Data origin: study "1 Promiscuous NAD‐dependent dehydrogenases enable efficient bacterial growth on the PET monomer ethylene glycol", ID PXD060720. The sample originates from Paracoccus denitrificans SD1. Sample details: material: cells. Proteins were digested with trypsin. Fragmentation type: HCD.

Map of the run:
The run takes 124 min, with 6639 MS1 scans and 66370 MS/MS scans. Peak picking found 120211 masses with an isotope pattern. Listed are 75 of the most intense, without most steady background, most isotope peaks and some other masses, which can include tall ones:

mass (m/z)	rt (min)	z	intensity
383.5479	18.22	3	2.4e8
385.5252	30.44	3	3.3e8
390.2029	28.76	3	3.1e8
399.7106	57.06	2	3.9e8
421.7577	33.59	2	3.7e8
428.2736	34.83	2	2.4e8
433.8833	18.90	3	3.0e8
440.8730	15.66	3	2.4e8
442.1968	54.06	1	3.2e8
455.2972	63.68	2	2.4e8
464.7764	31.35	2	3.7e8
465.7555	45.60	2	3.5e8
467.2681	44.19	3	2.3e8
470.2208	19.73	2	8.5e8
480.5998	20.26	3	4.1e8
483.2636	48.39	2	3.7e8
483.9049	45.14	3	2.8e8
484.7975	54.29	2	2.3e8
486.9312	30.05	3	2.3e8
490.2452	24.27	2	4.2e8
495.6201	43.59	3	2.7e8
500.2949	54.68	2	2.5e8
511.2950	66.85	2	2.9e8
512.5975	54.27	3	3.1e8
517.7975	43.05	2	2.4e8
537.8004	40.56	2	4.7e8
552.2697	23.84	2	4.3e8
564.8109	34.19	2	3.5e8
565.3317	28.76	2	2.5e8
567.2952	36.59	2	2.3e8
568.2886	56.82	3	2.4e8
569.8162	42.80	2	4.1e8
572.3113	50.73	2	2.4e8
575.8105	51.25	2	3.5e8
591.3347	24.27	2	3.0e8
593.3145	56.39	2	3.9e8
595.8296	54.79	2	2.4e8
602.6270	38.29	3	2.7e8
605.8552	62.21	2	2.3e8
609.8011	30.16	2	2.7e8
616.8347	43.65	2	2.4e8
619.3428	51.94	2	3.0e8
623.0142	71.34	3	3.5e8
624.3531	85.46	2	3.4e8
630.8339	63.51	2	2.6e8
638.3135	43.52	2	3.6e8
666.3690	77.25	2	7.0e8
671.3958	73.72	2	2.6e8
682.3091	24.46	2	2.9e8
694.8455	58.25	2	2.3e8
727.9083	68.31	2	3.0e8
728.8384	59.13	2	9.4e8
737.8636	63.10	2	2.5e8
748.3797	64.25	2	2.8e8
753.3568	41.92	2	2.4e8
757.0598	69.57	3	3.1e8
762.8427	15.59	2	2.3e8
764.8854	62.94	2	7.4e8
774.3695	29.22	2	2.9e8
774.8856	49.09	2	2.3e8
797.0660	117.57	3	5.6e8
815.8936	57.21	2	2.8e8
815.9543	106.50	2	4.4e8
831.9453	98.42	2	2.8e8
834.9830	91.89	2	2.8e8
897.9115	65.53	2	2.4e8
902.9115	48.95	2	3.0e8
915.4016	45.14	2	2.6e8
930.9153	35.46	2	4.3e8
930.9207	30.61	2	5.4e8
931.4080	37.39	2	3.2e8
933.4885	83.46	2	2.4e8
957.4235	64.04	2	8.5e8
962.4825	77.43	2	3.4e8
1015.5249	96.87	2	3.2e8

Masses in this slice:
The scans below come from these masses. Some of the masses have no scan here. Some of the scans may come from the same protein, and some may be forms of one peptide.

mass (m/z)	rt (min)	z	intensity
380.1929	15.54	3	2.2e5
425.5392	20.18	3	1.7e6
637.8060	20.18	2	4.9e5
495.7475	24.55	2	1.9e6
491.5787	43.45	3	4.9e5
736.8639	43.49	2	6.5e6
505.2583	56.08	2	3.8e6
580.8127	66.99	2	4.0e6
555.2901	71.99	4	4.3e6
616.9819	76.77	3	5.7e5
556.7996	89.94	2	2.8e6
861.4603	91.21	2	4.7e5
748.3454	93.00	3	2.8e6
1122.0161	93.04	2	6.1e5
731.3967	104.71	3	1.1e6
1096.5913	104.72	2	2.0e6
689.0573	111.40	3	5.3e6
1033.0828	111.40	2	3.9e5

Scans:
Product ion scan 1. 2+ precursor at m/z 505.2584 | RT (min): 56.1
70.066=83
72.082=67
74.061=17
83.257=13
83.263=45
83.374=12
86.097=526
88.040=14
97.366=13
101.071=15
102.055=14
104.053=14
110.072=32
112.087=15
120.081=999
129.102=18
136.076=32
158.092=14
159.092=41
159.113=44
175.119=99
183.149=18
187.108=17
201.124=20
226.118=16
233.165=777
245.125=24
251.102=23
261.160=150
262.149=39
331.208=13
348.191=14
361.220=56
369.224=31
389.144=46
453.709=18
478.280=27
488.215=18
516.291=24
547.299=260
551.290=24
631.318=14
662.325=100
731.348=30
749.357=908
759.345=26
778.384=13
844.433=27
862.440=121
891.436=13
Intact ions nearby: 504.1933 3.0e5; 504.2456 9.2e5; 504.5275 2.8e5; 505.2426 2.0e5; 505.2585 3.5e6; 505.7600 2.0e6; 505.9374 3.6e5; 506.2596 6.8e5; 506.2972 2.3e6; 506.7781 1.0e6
Top candidate: FLSDWVSR 0.99
Protein: Chromosomal replication initiator protein DnaA (dnaA, A1B5X3)
Interpreted peaks:
70.066=83 <?>
72.082=67 <imm V>
74.061=17 <?>
83.257=13 <?>
83.263=45 <?>
83.374=12 <?>
86.097=526 <imm L/I>
88.040=14 <imm D>
97.366=13 <?>
101.071=15 <?>
102.055=14 <?>
104.053=14 <?>
110.072=32 <?>
112.087=15 <imm R-NH3>
120.081=999 <imm F>
129.102=18 <?>
136.076=32 <?>
158.092=14 <y1-NH3>
159.092=41 <imm W>
159.113=44 <internal-VS-CO>
175.119=99 <y1>
183.149=18 <?>
187.108=17 <internal-VS>
201.124=20 <internal-LS>
226.118=16 <?>
233.165=777 <a2>
245.125=24 <y2-NH3>
251.102=23 <?>
261.160=150 <b2>
262.149=39 <y2>
331.208=13 <?>
348.191=14 <b3>
361.220=56 <y3>
369.224=31 <?>
389.144=46 <internal-SDW>
453.709=18 <?>
478.280=27 <?>
488.215=18 <internal-SDWV>
516.291=24 <?>
547.299=260 <y4>
551.290=24 <?>
631.318=14 <?>
662.325=100 <y5>
731.348=30 <y6-H2O>
749.357=908 <y6>
759.345=26 <?>
778.384=13 <?>
844.433=27 <y7-H2O>
862.440=121 <y7>
891.436=13 <?>

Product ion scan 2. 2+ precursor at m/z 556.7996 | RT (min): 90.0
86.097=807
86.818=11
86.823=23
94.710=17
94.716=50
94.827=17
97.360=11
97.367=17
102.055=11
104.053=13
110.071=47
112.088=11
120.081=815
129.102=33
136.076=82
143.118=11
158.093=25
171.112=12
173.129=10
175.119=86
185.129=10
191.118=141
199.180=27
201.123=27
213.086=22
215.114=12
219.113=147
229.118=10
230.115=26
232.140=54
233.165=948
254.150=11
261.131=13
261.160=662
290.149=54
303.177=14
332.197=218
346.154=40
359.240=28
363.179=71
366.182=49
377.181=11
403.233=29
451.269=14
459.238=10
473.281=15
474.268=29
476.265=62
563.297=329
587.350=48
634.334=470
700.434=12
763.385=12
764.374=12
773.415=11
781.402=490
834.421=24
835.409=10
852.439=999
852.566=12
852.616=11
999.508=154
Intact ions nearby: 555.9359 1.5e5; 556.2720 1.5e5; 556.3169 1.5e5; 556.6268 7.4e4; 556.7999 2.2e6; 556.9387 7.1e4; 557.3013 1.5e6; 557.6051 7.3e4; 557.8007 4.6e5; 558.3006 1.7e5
Top candidate: LFAFASLMGR 0.99
Protein: Chromosomal replication initiator protein DnaA (dnaA, A1B5X3)
Interpreted peaks:
86.097=807 <imm L/I>
86.818=11 <?>
86.823=23 <?>
94.710=17 <?>
94.716=50 <?>
94.827=17 <?>
97.360=11 <?>
97.367=17 <?>
102.055=11 <?>
104.053=13 <imm M>
110.071=47 <?>
112.088=11 <imm R-NH3>
120.081=815 <imm F>
129.102=33 <?>
136.076=82 <?>
143.118=11 <?>
158.093=25 <y1-NH3>
171.112=12 <?>
173.129=10 <internal-SL-CO>
175.119=86 <y1>
185.129=10 <?>
191.118=141 <internal-FA-CO>
199.180=27 <?>
201.123=27 <internal-SL>
213.086=22 <?>
215.114=12 <y2-NH3>
219.113=147 <internal-FA>
229.118=10 <?>
230.115=26 <?>
232.140=54 <y2>
233.165=948 <a2>
254.150=11 <?>
261.131=13 <?>
261.160=662 <b2>
290.149=54 <internal-AFA>
303.177=14 <?>
332.197=218 <b3>
346.154=40 <y3-NH3>
359.240=28 <?>
363.179=71 <y3>
366.182=49 <internal-FAF>
377.181=11 <internal-AFAS>
403.233=29 <?>
451.269=14 <?>
459.238=10 <y4-NH3>
473.281=15 <?>
474.268=29 <?>
476.265=62 <y4>
563.297=329 <y5>
587.350=48 <?>
634.334=470 <y6>
700.434=12 <?>
763.385=12 <y7-H2O>
764.374=12 <y7-NH3>
773.415=11 <?>
781.402=490 <y7>
834.421=24 <y8-H2O>
835.409=10 <y8-NH3>
852.439=999 <y8>
852.566=12 <?>
852.616=11 <?>
999.508=154 <y9>

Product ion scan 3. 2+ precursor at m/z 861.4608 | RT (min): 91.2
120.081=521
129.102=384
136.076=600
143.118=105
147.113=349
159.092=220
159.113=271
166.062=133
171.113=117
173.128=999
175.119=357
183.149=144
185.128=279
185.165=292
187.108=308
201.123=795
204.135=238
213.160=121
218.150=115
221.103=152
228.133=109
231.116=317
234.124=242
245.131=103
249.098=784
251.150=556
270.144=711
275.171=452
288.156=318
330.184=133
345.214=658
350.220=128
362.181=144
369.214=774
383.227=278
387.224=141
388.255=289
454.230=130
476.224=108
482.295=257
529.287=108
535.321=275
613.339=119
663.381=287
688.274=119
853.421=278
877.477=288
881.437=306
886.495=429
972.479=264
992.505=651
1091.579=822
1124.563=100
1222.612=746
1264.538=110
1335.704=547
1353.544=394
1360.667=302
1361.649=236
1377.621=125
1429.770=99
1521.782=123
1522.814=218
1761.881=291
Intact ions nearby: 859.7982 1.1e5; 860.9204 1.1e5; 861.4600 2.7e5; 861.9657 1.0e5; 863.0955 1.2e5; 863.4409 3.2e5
Top candidate: TVSVLMVDDVQFIAGK 0.99
Protein: Chromosomal replication initiator protein DnaA (dnaA, A1B5X3)
Interpreted peaks:
120.081=521 <imm F>
129.102=384 <y1-H2O>
136.076=600 <?>
143.118=105 <?>
147.113=349 <y1>
159.092=220 <?>
159.113=271 <?>
166.062=133 <?>
171.113=117 <?>
173.128=999 <a2>
175.119=357 <?>
183.149=144 <?>
185.128=279 <internal-IA>
185.165=292 <internal-VL-CO>
187.108=308 <y2-NH3>
201.123=795 <b2>
204.135=238 <y2>
213.160=121 <internal-VL>
218.150=115 <?>
221.103=152 <?>
228.133=109 <internal-VQ>
231.116=317 <internal-MV>
234.124=242 <?>
245.131=103 <internal-LM>
249.098=784 <?>
251.150=556 <?>
270.144=711 <b3-H2O>
275.171=452 <y3>
288.156=318 <b3>
330.184=133 <?>
345.214=658 <?>
350.220=128 <?>
362.181=144 <?>
369.214=774 <b4-H2O>
383.227=278 <?>
387.224=141 <b4>
388.255=289 <y4>
454.230=130 <?>
476.224=108 <?>
482.295=257 <b5-H2O>
529.287=108 <?>
535.321=275 <y5>
613.339=119 <b6-H2O>
663.381=287 <y6>
688.274=119 <?>
853.421=278 <?>
877.477=288 <y8>
881.437=306 <?>
886.495=429 <?>
972.479=264 <?>
992.505=651 <y9>
1091.579=822 <y10>
1124.563=100 <?>
1222.612=746 <y11>
1264.538=110 <?>
1335.704=547 <y12>
1353.544=394 <?>
1360.667=302 <?>
1361.649=236 <?>
1377.621=125 <?>
1429.770=99 <?>
1521.782=123 <?>
1522.814=218 <?>
1761.881=291 <?>

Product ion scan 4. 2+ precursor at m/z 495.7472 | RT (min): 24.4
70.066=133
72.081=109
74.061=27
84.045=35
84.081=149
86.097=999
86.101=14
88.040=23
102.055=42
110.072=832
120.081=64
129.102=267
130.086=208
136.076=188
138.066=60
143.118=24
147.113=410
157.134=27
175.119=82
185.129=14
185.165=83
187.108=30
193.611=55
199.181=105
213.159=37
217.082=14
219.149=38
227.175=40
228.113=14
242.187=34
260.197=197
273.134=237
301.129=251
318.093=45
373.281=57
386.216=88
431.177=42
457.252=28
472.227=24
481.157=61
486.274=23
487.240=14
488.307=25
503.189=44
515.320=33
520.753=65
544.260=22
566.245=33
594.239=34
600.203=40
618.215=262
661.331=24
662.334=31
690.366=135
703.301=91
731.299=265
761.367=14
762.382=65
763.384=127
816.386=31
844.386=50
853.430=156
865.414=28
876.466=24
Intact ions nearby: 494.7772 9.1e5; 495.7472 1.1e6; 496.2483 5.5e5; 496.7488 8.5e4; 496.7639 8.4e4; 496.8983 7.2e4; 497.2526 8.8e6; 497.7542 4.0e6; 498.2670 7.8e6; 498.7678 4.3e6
Top candidate: HYSDDILK 0.99
Protein: Chromosomal replication initiator protein DnaA (dnaA, A1B5X3)
Interpreted peaks:
70.066=133 <?>
72.081=109 <?>
74.061=27 <?>
84.045=35 <?>
84.081=149 <imm K-NH3>
86.097=999 <imm L/I>
86.101=14 <?>
88.040=23 <imm D>
102.055=42 <?>
110.072=832 <imm H>
120.081=64 <?>
129.102=267 <y1-H2O>
130.086=208 <y1-NH3>
136.076=188 <imm Y>
138.066=60 <?>
143.118=24 <?>
147.113=410 <y1>
157.134=27 <?>
175.119=82 <?>
185.129=14 <?>
185.165=83 <?>
187.108=30 <?>
193.611=55 <?>
199.181=105 <internal-IL-CO>
213.159=37 <?>
217.082=14 <?>
219.149=38 <?>
227.175=40 <internal-IL>
228.113=14 <?>
242.187=34 <y2-H2O>
260.197=197 <y2>
273.134=237 <a2>
301.129=251 <b2>
318.093=45 <internal-SDD>
373.281=57 <y3>
386.216=88 <?>
431.177=42 <internal-SDDI>
457.252=28 <?>
472.227=24 <?>
481.157=61 <internal-YSDD>
486.274=23 <?>
487.240=14 <prec-NH3++>
488.307=25 <y4>
503.189=44 <b4>
515.320=33 <?>
520.753=65 <?>
544.260=22 <?>
566.245=33 <?>
594.239=34 <?>
600.203=40 <b5-H2O>
618.215=262 <b5>
661.331=24 <?>
662.334=31 <?>
690.366=135 <y6>
703.301=91 <a6>
731.299=265 <b6>
761.367=14 <?>
762.382=65 <?>
763.384=127 <?>
816.386=31 <a7>
844.386=50 <b7>
853.430=156 <y7>
865.414=28 <?>
876.466=24 <?>

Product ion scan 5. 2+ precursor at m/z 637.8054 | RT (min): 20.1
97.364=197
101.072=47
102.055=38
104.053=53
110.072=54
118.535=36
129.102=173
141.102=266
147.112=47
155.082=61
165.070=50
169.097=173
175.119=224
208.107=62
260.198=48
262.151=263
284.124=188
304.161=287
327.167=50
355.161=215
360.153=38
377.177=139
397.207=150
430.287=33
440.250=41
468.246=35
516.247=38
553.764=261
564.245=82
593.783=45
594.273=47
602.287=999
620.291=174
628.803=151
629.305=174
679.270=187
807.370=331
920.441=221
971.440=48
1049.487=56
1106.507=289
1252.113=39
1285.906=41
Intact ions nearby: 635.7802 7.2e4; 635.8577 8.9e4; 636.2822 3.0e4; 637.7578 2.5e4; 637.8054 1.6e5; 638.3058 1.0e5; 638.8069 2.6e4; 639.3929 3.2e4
Top candidate: APGEIKDMEER 0.99
Protein: Chromosomal replication initiator protein DnaA (dnaA, A1B5X3)
Interpreted peaks:
97.364=197 <?>
101.072=47 <?>
102.055=38 <imm E>
104.053=53 <imm M>
110.072=54 <?>
118.535=36 <?>
129.102=173 <?>
141.102=266 <a2>
147.112=47 <?>
155.082=61 <internal-PG>
165.070=50 <?>
169.097=173 <b2>
175.119=224 <y1>
208.107=62 <b3-H2O>
260.198=48 <?>
262.151=263 <?>
284.124=188 <internal-PGE>
304.161=287 <y2>
327.167=50 <a4>
355.161=215 <b4>
360.153=38 <?>
377.177=139 <?>
397.207=150 <internal-PGEI>
430.287=33 <?>
440.250=41 <a5>
468.246=35 <b5>
516.247=38 <y8-H2O++>
553.764=261 <y9++>
564.245=82 <y4>
593.783=45 <y10-NH3++>
594.273=47 <?>
602.287=999 <y10++>
620.291=174 <?>
628.803=151 <prec-H2O++>
629.305=174 <prec-H2O++ M+1>
679.270=187 <y5>
807.370=331 <y6>
920.441=221 <y7>
971.440=48 <b9>
1049.487=56 <y8>
1106.507=289 <y9>
1252.113=39 <?>
1285.906=41 <?>

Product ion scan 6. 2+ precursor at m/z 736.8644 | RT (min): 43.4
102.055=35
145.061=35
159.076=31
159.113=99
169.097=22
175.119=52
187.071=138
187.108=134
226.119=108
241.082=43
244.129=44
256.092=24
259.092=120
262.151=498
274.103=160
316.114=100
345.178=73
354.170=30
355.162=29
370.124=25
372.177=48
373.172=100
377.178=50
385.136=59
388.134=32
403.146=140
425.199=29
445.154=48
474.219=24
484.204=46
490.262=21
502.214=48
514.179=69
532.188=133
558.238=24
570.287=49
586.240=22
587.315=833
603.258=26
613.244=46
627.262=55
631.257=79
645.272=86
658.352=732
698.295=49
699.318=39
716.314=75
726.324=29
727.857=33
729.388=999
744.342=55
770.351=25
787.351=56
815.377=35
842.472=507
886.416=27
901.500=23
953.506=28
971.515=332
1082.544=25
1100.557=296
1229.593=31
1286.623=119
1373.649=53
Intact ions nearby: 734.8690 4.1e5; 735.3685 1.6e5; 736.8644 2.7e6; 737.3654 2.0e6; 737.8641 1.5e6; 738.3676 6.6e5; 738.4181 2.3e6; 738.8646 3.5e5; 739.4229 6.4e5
Top candidate: VSGEEELAAPLDSR 0.99
Protein: Chromosomal replication initiator protein DnaA (dnaA, A1B5X3)
Interpreted peaks:
102.055=35 <imm E>
145.061=35 <internal-SG>
159.076=31 <internal-GE-CO>
159.113=99 <a2>
169.097=22 <b2-H2O>
175.119=52 <y1>
187.071=138 <internal-GE>
187.108=134 <b2>
226.119=108 <b3-H2O>
241.082=43 <internal-EE-H2O>
244.129=44 <b3>
256.092=24 <internal-SGE-H2O>
259.092=120 <internal-EE>
262.151=498 <y2>
274.103=160 <internal-SGE>
316.114=100 <internal-GEE>
345.178=73 <a4>
354.170=30 <?>
355.162=29 <b4-H2O>
370.124=25 <internal-EEE-H2O>
372.177=48 <internal-EEL>
373.172=100 <b4>
377.178=50 <y3>
385.136=59 <?>
388.134=32 <internal-EEE>
403.146=140 <internal-SGEE>
425.199=29 <?>
445.154=48 <internal-GEEE>
474.219=24 <a5>
484.204=46 <b5-H2O>
490.262=21 <y4>
502.214=48 <b5>
514.179=69 <?>
532.188=133 <?>
558.238=24 <?>
570.287=49 <y5-NH3>
586.240=22 <?>
587.315=833 <y5>
603.258=26 <a6>
613.244=46 <b6-H2O>
627.262=55 <?>
631.257=79 <b6>
645.272=86 <?>
658.352=732 <y6>
698.295=49 <?>
699.318=39 <?>
716.314=75 <?>
726.324=29 <b7-H2O>
727.857=33 <prec-H2O++>
729.388=999 <y7>
744.342=55 <b7>
770.351=25 <?>
787.351=56 <?>
815.377=35 <b8>
842.472=507 <y8>
886.416=27 <b9>
901.500=23 <?>
953.506=28 <y9-H2O>
971.515=332 <y9>
1082.544=25 <y10-H2O>
1100.557=296 <y10>
1229.593=31 <y11>
1286.623=119 <y12>
1373.649=53 <y13>

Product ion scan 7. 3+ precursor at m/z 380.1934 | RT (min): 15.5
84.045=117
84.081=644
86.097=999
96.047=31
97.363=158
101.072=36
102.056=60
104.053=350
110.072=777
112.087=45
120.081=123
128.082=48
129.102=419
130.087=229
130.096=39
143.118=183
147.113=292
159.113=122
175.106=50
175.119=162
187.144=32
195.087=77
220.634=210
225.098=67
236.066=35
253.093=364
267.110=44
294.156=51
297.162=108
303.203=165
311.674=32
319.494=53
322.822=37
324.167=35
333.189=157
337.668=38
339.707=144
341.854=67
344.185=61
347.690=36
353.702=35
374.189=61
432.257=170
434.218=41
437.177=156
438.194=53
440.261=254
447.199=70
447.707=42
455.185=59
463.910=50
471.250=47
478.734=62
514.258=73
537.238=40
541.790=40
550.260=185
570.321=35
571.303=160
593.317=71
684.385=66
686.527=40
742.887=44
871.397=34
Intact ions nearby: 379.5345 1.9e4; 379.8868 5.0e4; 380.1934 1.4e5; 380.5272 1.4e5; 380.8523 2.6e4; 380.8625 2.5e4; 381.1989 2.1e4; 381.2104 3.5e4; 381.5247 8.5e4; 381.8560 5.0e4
Top candidate: DHTTIMHGVK 0.99
Protein: Chromosomal replication initiator protein DnaA (dnaA, A1B5X3)
Interpreted peaks:
84.045=117 <?>
84.081=644 <imm K-NH3>
86.097=999 <imm L/I>
96.047=31 <?>
97.363=158 <?>
101.072=36 <?>
102.056=60 <?>
104.053=350 <imm M>
110.072=777 <imm H>
112.087=45 <?>
120.081=123 <?>
128.082=48 <?>
129.102=419 <y1-H2O>
130.087=229 <y1-NH3>
130.096=39 <?>
143.118=183 <?>
147.113=292 <y1>
159.113=122 <?>
175.106=50 <?>
175.119=162 <?>
187.144=32 <?>
195.087=77 <internal-HG>
220.634=210 <y4++>
225.098=67 <a2>
236.066=35 <?>
253.093=364 <b2>
267.110=44 <?>
294.156=51 <internal-HGV>
297.162=108 <?>
303.203=165 <y3>
311.674=32 <?>
319.494=53 <?>
322.822=37 <?>
324.167=35 <?>
333.189=157 <?>
337.668=38 <?>
339.707=144 <?>
341.854=67 <y9+++>
344.185=61 <?>
347.690=36 <?>
353.702=35 <?>
374.189=61 <prec-H2O+++>
432.257=170 <?>
434.218=41 <?>
437.177=156 <b4-H2O>
438.194=53 <b8-H2O++>
440.261=254 <y4>
447.199=70 <b8++>
447.707=42 <?>
455.185=59 <b4>
463.910=50 <?>
471.250=47 <?>
478.734=62 <?>
514.258=73 <?>
537.238=40 <?>
541.790=40 <?>
550.260=185 <b5-H2O>
570.321=35 <?>
571.303=160 <y5>
593.317=71 <?>
684.385=66 <y6>
686.527=40 <?>
742.887=44 <?>
871.397=34 <?>

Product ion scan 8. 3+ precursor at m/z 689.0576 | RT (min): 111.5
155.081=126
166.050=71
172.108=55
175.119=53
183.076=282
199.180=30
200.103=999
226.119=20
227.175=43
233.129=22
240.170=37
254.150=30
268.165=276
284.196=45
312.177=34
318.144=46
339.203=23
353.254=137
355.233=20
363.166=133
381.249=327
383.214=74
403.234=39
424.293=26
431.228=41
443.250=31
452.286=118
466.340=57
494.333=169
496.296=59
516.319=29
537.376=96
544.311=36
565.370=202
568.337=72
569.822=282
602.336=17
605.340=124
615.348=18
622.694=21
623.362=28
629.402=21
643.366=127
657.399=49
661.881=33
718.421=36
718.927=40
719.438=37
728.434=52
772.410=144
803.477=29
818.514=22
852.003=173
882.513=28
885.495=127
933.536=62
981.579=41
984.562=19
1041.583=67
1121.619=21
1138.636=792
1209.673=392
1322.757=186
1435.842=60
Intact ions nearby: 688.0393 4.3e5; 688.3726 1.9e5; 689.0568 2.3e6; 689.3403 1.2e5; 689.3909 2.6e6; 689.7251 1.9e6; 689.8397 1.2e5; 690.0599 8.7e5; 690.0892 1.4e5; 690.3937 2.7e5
Top candidate: AQYPGLLIAPGVLEFLAHR 0.99
Protein: Chromosomal replication initiator protein DnaA (dnaA, A1B5X3)
Interpreted peaks:
155.081=126 <internal-PG>
166.050=71 <?>
172.108=55 <a2>
175.119=53 <y1>
183.076=282 <b2-NH3>
199.180=30 <internal-LL-CO>
200.103=999 <b2>
226.119=20 <internal-APG>
227.175=43 <internal-LL>
233.129=22 <?>
240.170=37 <?>
254.150=30 <internal-PGV>
268.165=276 <internal-PGL>
284.196=45 <internal-GLL>
312.177=34 <y2>
318.144=46 <internal-YPG>
339.203=23 <internal-IAPG>
353.254=137 <?>
355.233=20 <?>
363.166=133 <b3>
381.249=327 <internal-PGLL>
383.214=74 <y3>
403.234=39 <?>
424.293=26 <?>
431.228=41 <internal-YPGL>
443.250=31 <y7++>
452.286=118 <?>
466.340=57 <?>
494.333=169 <internal-PGLLI>
496.296=59 <y4>
516.319=29 <?>
537.376=96 <?>
544.311=36 <?>
565.370=202 <internal-PGLLIA>
568.337=72 <y16+++>
569.822=282 <y10++>
602.336=17 <?>
605.340=124 <y11++>
615.348=18 <?>
622.694=21 <y17+++>
623.362=28 <?>
629.402=21 <?>
643.366=127 <y5>
657.399=49 <?>
661.881=33 <y12++>
718.421=36 <y13++>
718.927=40 <y13++ M+1>
719.438=37 <?>
728.434=52 <?>
772.410=144 <y6>
803.477=29 <y15++>
818.514=22 <?>
852.003=173 <y16++>
882.513=28 <?>
885.495=127 <y7>
933.536=62 <y17++>
981.579=41 <?>
984.562=19 <y8>
1041.583=67 <y9>
1121.619=21 <y10-NH3>
1138.636=792 <y10>
1209.673=392 <y11>
1322.757=186 <y12>
1435.842=60 <y13>

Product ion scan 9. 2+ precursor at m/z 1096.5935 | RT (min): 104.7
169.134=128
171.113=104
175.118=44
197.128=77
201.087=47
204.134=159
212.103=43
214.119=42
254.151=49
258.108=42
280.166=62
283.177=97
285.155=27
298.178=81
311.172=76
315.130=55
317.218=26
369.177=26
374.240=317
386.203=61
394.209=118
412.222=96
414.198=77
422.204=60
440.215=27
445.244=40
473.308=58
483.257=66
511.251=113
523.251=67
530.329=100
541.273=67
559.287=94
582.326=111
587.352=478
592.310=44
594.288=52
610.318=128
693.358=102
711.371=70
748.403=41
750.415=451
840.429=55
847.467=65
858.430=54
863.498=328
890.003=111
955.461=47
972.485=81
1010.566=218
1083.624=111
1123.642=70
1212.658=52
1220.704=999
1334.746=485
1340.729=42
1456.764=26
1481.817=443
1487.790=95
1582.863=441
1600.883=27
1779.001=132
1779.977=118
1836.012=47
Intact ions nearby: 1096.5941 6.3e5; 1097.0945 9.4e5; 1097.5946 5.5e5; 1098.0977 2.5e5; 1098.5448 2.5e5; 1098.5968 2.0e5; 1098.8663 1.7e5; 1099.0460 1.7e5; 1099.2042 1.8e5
Top candidate: VAEGGPVTFNPLFLYGGVGLGK 0.99
Protein: Chromosomal replication initiator protein DnaA (dnaA, A1B5X3)
Interpreted peaks:
169.134=128 <internal-PV-CO>
171.113=104 <b2>
175.118=44 <?>
197.128=77 <internal-PV>
201.087=47 <internal-AE>
204.134=159 <y2>
212.103=43 <internal-NP>
214.119=42 <internal-GGV>
254.151=49 <internal-GPV>
258.108=42 <internal-AEG>
280.166=62 <internal-PVT-H2O>
283.177=97 <?>
285.155=27 <?>
298.178=81 <internal-PVT>
311.172=76 <internal-GGPV>
315.130=55 <internal-AEGG>
317.218=26 <y3>
369.177=26 <?>
374.240=317 <y4>
386.203=61 <a5>
394.209=118 <?>
412.222=96 <?>
414.198=77 <b5>
422.204=60 <?>
440.215=27 <?>
445.244=40 <internal-PVTF>
473.308=58 <y5>
483.257=66 <a6>
511.251=113 <b6>
523.251=67 <?>
530.329=100 <y6>
541.273=67 <?>
559.287=94 <internal-PVTFN>
582.326=111 <a7>
587.352=478 <y7>
592.310=44 <b7-H2O>
594.288=52 <?>
610.318=128 <b7>
693.358=102 <b8-H2O>
711.371=70 <b8>
748.403=41 <?>
750.415=451 <y8>
840.429=55 <b9-H2O>
847.467=65 <?>
858.430=54 <b9>
863.498=328 <y9>
890.003=111 <y17++>
955.461=47 <b10-NH3>
972.485=81 <b10>
1010.566=218 <y10>
1083.624=111 <?>
1123.642=70 <y11>
1212.658=52 <?>
1220.704=999 <y12>
1334.746=485 <y13>
1340.729=42 <?>
1456.764=26 <?>
1481.817=443 <y14>
1487.790=95 <?>
1582.863=441 <y15>
1600.883=27 <?>
1779.001=132 <?>
1779.977=118 <?>
1836.012=47 <y18>

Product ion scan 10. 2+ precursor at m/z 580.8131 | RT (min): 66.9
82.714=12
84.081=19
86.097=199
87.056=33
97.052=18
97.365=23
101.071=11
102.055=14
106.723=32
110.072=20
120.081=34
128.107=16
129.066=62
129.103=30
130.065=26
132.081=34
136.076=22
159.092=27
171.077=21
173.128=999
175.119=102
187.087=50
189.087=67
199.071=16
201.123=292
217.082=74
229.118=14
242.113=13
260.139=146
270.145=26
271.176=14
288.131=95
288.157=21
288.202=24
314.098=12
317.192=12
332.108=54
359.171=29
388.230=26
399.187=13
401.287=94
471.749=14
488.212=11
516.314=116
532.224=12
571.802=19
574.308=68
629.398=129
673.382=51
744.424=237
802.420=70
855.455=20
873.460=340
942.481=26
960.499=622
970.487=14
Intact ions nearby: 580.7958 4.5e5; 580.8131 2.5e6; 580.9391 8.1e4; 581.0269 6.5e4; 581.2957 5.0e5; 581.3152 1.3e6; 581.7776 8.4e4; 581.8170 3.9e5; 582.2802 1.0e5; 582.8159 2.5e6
Top candidate: SLSEDIDLLR 0.99
Protein: Chromosomal replication initiator protein DnaA (dnaA, A1B5X3)
Interpreted peaks:
82.714=12 <?>
84.081=19 <?>
86.097=199 <imm L/I>
87.056=33 <?>
97.052=18 <?>
97.365=23 <?>
101.071=11 <?>
102.055=14 <imm E>
106.723=32 <?>
110.072=20 <?>
120.081=34 <?>
128.107=16 <?>
129.066=62 <?>
129.103=30 <?>
130.065=26 <?>
132.081=34 <?>
136.076=22 <?>
159.092=27 <?>
171.077=21 <?>
173.128=999 <a2>
175.119=102 <y1>
187.087=50 <?>
189.087=67 <internal-SE-CO>
199.071=16 <internal-SE-H2O>
201.123=292 <b2>
217.082=74 <internal-SE>
229.118=14 <internal-DI>
242.113=13 <?>
260.139=146 <?>
270.145=26 <b3-H2O>
271.176=14 <y2-NH3>
288.131=95 <?>
288.157=21 <b3>
288.202=24 <y2>
314.098=12 <internal-SED-H2O>
317.192=12 <?>
332.108=54 <internal-SED>
359.171=29 <?>
388.230=26 <?>
399.187=13 <b4-H2O>
401.287=94 <y3>
471.749=14 <y8-H2O++>
488.212=11 <?>
516.314=116 <y4>
532.224=12 <b5>
571.802=19 <prec-H2O++>
574.308=68 <?>
629.398=129 <y5>
673.382=51 <?>
744.424=237 <y6>
802.420=70 <?>
855.455=20 <y7-H2O>
873.460=340 <y7>
942.481=26 <y8-H2O>
960.499=622 <y8>
970.487=14 <?>
Probably co-isolated: TWAEVWAAAR, charge 2, m/z 580.80; its peaks: y3 (317.192), b3 (359.171), y4 (388.230), b4 (488.212), y5 (574.308), y6 (673.382), y7 (802.420)

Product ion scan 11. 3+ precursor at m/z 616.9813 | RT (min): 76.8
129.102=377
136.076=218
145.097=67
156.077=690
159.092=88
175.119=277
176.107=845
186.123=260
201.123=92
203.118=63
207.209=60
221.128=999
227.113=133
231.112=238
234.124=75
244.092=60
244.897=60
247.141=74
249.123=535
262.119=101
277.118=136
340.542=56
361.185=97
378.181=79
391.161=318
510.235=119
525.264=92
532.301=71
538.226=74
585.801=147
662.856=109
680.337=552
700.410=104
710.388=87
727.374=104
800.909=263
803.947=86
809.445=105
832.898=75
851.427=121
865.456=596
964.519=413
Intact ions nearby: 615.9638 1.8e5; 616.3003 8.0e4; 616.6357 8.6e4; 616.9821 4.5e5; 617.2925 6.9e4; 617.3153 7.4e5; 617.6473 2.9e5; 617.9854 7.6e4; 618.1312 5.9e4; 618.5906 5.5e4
Top candidate: FTFENFVVGKPNELAH 0.99
Protein: Chromosomal replication initiator protein DnaA (dnaA, A1B5X3)
Interpreted peaks:
129.102=377 <?>
136.076=218 <?>
145.097=67 <?>
156.077=690 <y1>
159.092=88 <?>
175.119=277 <?>
176.107=845 <?>
186.123=260 <internal-GK>
201.123=92 <?>
203.118=63 <?>
207.209=60 <?>
221.128=999 <a2>
227.113=133 <y2>
231.112=238 <b2-H2O>
234.124=75 <internal-NF-CO>
244.092=60 <internal-EN>
244.897=60 <?>
247.141=74 <?>
249.123=535 <b2>
262.119=101 <internal-NF>
277.118=136 <internal-FE>
340.542=56 <?>
361.185=97 <internal-NFV>
378.181=79 <b3-H2O>
391.161=318 <internal-FEN>
510.235=119 <?>
525.264=92 <internal-PNELA>
532.301=71 <y10++>
538.226=74 <internal-FENF>
585.801=147 <?>
662.856=109 <y12++>
680.337=552 <y6>
700.410=104 <?>
710.388=87 <?>
727.374=104 <y13++>
800.909=263 <y14++>
803.947=86 <?>
809.445=105 <?>
832.898=75 <?>
851.427=121 <y15++>
865.456=596 <y8>
964.519=413 <y9>

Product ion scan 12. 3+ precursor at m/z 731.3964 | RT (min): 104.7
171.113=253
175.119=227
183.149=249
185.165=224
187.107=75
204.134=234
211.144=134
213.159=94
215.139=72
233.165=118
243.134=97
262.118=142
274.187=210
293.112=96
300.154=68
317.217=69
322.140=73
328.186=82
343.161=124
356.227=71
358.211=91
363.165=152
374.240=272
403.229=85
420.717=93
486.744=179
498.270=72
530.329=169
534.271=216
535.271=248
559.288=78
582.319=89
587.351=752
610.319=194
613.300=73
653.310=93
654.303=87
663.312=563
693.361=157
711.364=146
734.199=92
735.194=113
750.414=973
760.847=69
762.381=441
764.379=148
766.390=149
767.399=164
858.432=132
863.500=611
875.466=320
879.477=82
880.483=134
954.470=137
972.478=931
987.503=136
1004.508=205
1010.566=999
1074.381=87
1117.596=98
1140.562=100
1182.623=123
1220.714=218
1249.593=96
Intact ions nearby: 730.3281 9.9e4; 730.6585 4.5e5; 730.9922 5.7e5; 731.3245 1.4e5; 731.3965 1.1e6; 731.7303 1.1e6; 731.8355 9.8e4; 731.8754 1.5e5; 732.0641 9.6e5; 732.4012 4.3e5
The same neutral mass as scan 9, in a different charge state and at about the same time. The peaks in common include scan 9's y2, y3, y4, y6, y7, y8, y9 and y10.
Top candidate: VAEGGPVTFNPLFLYGGVGLGK 0.99
Protein: Chromosomal replication initiator protein DnaA (dnaA, A1B5X3)
Interpreted peaks:
171.113=253 <b2>
175.119=227 <?>
183.149=249 <internal-PL-CO>
185.165=224 <?>
187.107=75 <y2-NH3>
204.134=234 <y2>
211.144=134 <internal-PL>
213.159=94 <?>
215.139=72 <?>
233.165=118 <?>
243.134=97 <?>
262.118=142 <internal-FN>
274.187=210 <?>
293.112=96 <?>
300.154=68 <b3>
317.217=69 <y3>
322.140=73 <?>
328.186=82 <?>
343.161=124 <?>
356.227=71 <y4-H2O>
358.211=91 <internal-PLF>
363.165=152 <internal-TFN>
374.240=272 <y4>
403.229=85 <?>
420.717=93 <?>
486.744=179 <?>
498.270=72 <?>
530.329=169 <y6>
534.271=216 <?>
535.271=248 <?>
559.288=78 <internal-PVTFN>
582.319=89 <?>
587.351=752 <y7>
610.319=194 <b7>
613.300=73 <?>
653.310=93 <?>
654.303=87 <?>
663.312=563 <?>
693.361=157 <b8-H2O>
711.364=146 <b8>
734.199=92 <?>
735.194=113 <?>
750.414=973 <y8>
760.847=69 <?>
762.381=441 <?>
764.379=148 <?>
766.390=149 <?>
767.399=164 <?>
858.432=132 <b9>
863.500=611 <y9>
875.466=320 <?>
879.477=82 <?>
880.483=134 <?>
954.470=137 <b10-H2O>
972.478=931 <b10>
987.503=136 <?>
1004.508=205 <?>
1010.566=999 <y10>
1074.381=87 <?>
1117.596=98 <?>
1140.562=100 <?>
1182.623=123 <b12>
1220.714=218 <?>
1249.593=96 <?>
Probably co-isolated: SAYEMILMAFER, charge 2, m/z 730.85; its peaks: y1 (175.119), b3 (322.140), y5 (653.310), y6 (766.390), y7 (879.477)

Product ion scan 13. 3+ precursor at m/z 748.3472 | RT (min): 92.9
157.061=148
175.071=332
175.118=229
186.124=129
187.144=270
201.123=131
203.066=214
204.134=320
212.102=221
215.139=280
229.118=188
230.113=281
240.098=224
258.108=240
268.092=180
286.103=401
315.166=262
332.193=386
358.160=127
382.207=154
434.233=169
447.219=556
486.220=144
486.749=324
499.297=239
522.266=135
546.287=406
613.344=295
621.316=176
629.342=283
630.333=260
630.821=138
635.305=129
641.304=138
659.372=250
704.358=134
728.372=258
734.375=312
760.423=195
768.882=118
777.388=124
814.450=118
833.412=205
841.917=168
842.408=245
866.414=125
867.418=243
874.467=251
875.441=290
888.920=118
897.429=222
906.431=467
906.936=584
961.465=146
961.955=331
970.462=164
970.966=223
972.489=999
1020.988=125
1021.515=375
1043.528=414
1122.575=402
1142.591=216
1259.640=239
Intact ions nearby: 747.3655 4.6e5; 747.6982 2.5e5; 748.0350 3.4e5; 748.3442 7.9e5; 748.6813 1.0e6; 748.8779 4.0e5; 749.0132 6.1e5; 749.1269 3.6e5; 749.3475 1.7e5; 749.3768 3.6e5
Top candidate: DSTQEEFFHTFNTLVDQGK 0.99
Protein: Chromosomal replication initiator protein DnaA (dnaA, A1B5X3)
Interpreted peaks:
157.061=148 <?>
175.071=332 <a2>
175.118=229 <?>
186.124=129 <y2-H2O>
187.144=270 <internal-TL-CO>
201.123=131 <?>
203.066=214 <b2>
204.134=320 <y2>
212.102=221 <internal-TQ-H2O>
215.139=280 <internal-TL>
229.118=188 <?>
230.113=281 <internal-TQ>
240.098=224 <internal-QE-H2O>
258.108=240 <internal-QE>
268.092=180 <?>
286.103=401 <b3-H2O>
315.166=262 <y3-NH3>
332.193=386 <y3>
358.160=127 <?>
382.207=154 <?>
434.233=169 <?>
447.219=556 <y4>
486.220=144 <?>
486.749=324 <?>
499.297=239 <?>
522.266=135 <?>
546.287=406 <y5>
613.344=295 <?>
621.316=176 <y11-H2O++>
629.342=283 <?>
630.333=260 <?>
630.821=138 <?>
635.305=129 <?>
641.304=138 <?>
659.372=250 <y6>
704.358=134 <?>
728.372=258 <?>
734.375=312 <?>
760.423=195 <y7>
768.882=118 <y13-NH3++>
777.388=124 <y13++>
814.450=118 <?>
833.412=205 <?>
841.917=168 <y14++>
842.408=245 <?>
866.414=125 <?>
867.418=243 <?>
874.467=251 <y8>
875.441=290 <?>
888.920=118 <?>
897.429=222 <y15-H2O++>
906.431=467 <y15++>
906.936=584 <y15++ M+1>
961.465=146 <y16-H2O++>
961.955=331 <y16-NH3++>
970.462=164 <y16++>
970.966=223 <y16++ M+1>
972.489=999 <?>
1020.988=125 <y17++>
1021.515=375 <?>
1043.528=414 <?>
1122.575=402 <y10>
1142.591=216 <?>
1259.640=239 <y11>
Probably co-isolated: LDEQPGLNVGYLAYNTTVAPFDNPQVR, charge 4, m/z 748.63; its peaks: y1 (175.118), b2 (229.118), b3 (358.160), b4 (486.220), y4 (499.297), y5 (613.344), y6 (728.372), b8 (867.418), y7 (875.441), y8 (972.489), y9 (1043.528), y10 (1142.591)

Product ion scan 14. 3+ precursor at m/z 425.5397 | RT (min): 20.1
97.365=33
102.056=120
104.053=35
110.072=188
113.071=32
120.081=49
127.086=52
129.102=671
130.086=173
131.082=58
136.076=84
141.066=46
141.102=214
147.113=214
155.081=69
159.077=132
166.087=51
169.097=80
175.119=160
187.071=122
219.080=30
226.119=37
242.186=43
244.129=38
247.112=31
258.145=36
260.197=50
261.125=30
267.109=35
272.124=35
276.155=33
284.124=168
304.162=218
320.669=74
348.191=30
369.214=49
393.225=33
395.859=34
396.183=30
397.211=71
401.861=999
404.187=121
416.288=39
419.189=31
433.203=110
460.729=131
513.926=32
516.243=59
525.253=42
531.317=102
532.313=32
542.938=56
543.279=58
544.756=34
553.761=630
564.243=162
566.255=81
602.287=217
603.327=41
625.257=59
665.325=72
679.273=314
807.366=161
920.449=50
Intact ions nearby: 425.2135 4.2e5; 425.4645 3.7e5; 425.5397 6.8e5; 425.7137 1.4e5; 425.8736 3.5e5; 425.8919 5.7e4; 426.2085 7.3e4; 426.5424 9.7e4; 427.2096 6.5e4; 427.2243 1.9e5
The same neutral mass as scan 5, in a different charge state and at about the same time. The peaks in common include that scan's y1, y2, y4, y5, y6, y7, y9++ and y10++.
Top candidate: APGEIKDMEER 0.99
Protein: Chromosomal replication initiator protein DnaA (dnaA, A1B5X3)
Interpreted peaks:
97.365=33 <?>
102.056=120 <imm E>
104.053=35 <imm M>
110.072=188 <?>
113.071=32 <?>
120.081=49 <?>
127.086=52 <?>
129.102=671 <?>
130.086=173 <?>
131.082=58 <?>
136.076=84 <?>
141.066=46 <?>
141.102=214 <a2>
147.113=214 <?>
155.081=69 <?>
159.077=132 <?>
166.087=51 <?>
169.097=80 <b2>
175.119=160 <y1>
187.071=122 <?>
219.080=30 <?>
226.119=37 <b3>
242.186=43 <?>
244.129=38 <?>
247.112=31 <?>
258.145=36 <?>
260.197=50 <?>
261.125=30 <?>
267.109=35 <?>
272.124=35 <?>
276.155=33 <?>
284.124=168 <internal-PGE>
304.162=218 <y2>
320.669=74 <?>
348.191=30 <?>
369.214=49 <?>
393.225=33 <?>
395.859=34 <?>
396.183=30 <?>
397.211=71 <internal-PGEI>
401.861=999 <y10+++>
404.187=121 <y6++>
416.288=39 <?>
419.189=31 <?>
433.203=110 <y3>
460.729=131 <y7++>
513.926=32 <?>
516.243=59 <y8-H2O++>
525.253=42 <y8++>
531.317=102 <?>
532.313=32 <?>
542.938=56 <?>
543.279=58 <?>
544.756=34 <y9-H2O++>
553.761=630 <y9++>
564.243=162 <y4>
566.255=81 <?>
602.287=217 <y10++>
603.327=41 <?>
625.257=59 <?>
665.325=72 <?>
679.273=314 <y5>
807.366=161 <y6>
920.449=50 <y7>

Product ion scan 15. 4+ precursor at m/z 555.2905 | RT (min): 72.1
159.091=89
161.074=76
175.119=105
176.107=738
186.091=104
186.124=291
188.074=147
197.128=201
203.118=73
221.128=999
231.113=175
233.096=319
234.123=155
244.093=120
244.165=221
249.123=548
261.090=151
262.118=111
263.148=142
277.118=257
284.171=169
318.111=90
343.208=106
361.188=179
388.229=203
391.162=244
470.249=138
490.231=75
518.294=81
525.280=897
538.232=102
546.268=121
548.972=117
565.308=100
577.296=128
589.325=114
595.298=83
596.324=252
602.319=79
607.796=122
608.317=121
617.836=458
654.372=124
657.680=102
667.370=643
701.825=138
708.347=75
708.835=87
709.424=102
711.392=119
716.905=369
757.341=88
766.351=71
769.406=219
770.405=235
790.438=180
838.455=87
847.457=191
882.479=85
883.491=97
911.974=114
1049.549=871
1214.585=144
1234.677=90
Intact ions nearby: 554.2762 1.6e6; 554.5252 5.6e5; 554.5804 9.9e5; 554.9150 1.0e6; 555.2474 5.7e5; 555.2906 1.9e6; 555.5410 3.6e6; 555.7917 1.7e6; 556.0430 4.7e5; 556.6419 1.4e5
Relative to scan 11, this peptide measures about 369.21 Da heavier. Recurring here: scan 11's b2. Shifted by that mass, divided by the ion's charge: scan 11's y2 to 596.324 (y6 here), y6 to 1049.549 (y10 here), y8 to 1234.677 (y12 here), y10++ to 716.905 (y14++ here), y12++ to 847.457 (y16++ here).
Top candidate: FTFENFVVGKPNELAHAAAR 0.99
Protein: Chromosomal replication initiator protein DnaA (dnaA, A1B5X3)
Interpreted peaks:
159.091=89 <?>
161.074=76 <?>
175.119=105 <y1>
176.107=738 <?>
186.091=104 <?>
186.124=291 <internal-GK>
188.074=147 <?>
197.128=201 <?>
203.118=73 <?>
221.128=999 <a2>
231.113=175 <b2-H2O>
233.096=319 <?>
234.123=155 <internal-NF-CO>
244.093=120 <internal-EN>
244.165=221 <?>
249.123=548 <b2>
261.090=151 <?>
262.118=111 <internal-NF>
263.148=142 <y5++>
277.118=257 <internal-FE>
284.171=169 <?>
318.111=90 <?>
343.208=106 <?>
361.188=179 <internal-NFV>
388.229=203 <y4>
391.162=244 <internal-FEN>
470.249=138 <?>
490.231=75 <internal-ENFV>
518.294=81 <?>
525.280=897 <?>
538.232=102 <internal-FENF>
546.268=121 <?>
548.972=117 <?>
565.308=100 <y16+++>
577.296=128 <?>
589.325=114 <y11++>
595.298=83 <?>
596.324=252 <y6>
602.319=79 <?>
607.796=122 <?>
608.317=121 <y17+++>
617.836=458 <y12++>
654.372=124 <?>
657.680=102 <?>
667.370=643 <y13++>
701.825=138 <?>
708.347=75 <?>
708.835=87 <?>
709.424=102 <?>
711.392=119 <?>
716.905=369 <y14++>
757.341=88 <?>
766.351=71 <?>
769.406=219 <?>
770.405=235 <?>
790.438=180 <y15++>
838.455=87 <y8>
847.457=191 <y16++>
882.479=85 <?>
883.491=97 <?>
911.974=114 <y17++>
1049.549=871 <y10>
1214.585=144 <?>
1234.677=90 <y12>
Probably co-isolated: MEGMSDEIDALWHK, charge 3, m/z 554.58; its peaks: b2 (261.090), y2 (284.171), b3 (318.111), y3 (470.249), y5 (654.372), y7 (882.479)

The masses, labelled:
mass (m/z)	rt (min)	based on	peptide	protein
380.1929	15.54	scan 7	DHTTIMHGVK	dnaA
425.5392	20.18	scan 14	APGEIKDMEER	dnaA
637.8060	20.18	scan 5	APGEIKDMEER	dnaA
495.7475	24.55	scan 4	HYSDDILK	dnaA
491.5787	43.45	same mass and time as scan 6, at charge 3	VSGEEELAAPLDSR	dnaA
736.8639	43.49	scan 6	VSGEEELAAPLDSR	dnaA
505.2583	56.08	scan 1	FLSDWVSR	dnaA
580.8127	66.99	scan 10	SLSEDIDLLR	dnaA
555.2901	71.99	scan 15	FTFENFVVGKPNELAHAAAR	dnaA
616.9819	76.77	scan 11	FTFENFVVGKPNELAH	dnaA
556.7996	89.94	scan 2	LFAFASLMGR	dnaA
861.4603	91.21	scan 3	TVSVLMVDDVQFIAGK	dnaA
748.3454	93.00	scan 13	DSTQEEFFHTFNTLVDQGK	dnaA
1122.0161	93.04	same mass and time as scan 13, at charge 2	DSTQEEFFHTFNTLVDQGK	dnaA
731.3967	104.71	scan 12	VAEGGPVTFNPLFLYGGVGLGK	dnaA
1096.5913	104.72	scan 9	VAEGGPVTFNPLFLYGGVGLGK	dnaA
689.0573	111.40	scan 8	AQYPGLLIAPGVLEFLAHR	dnaA
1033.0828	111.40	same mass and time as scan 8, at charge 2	AQYPGLLIAPGVLEFLAHR	dnaA

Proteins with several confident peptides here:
- Scans 1, 2, 3, 4, 5, 6, 7, 8, 9, 10, 11, 12, 13, 14 and 15: 13 peptides of Chromosomal replication initiator protein DnaA (dnaA, A1B5X3). These scans cover residues 46-61, 98-131, 133-154, 204-238, 247-257, 291-309, 324-333, 414-423 and 434-443 of its 448 residues.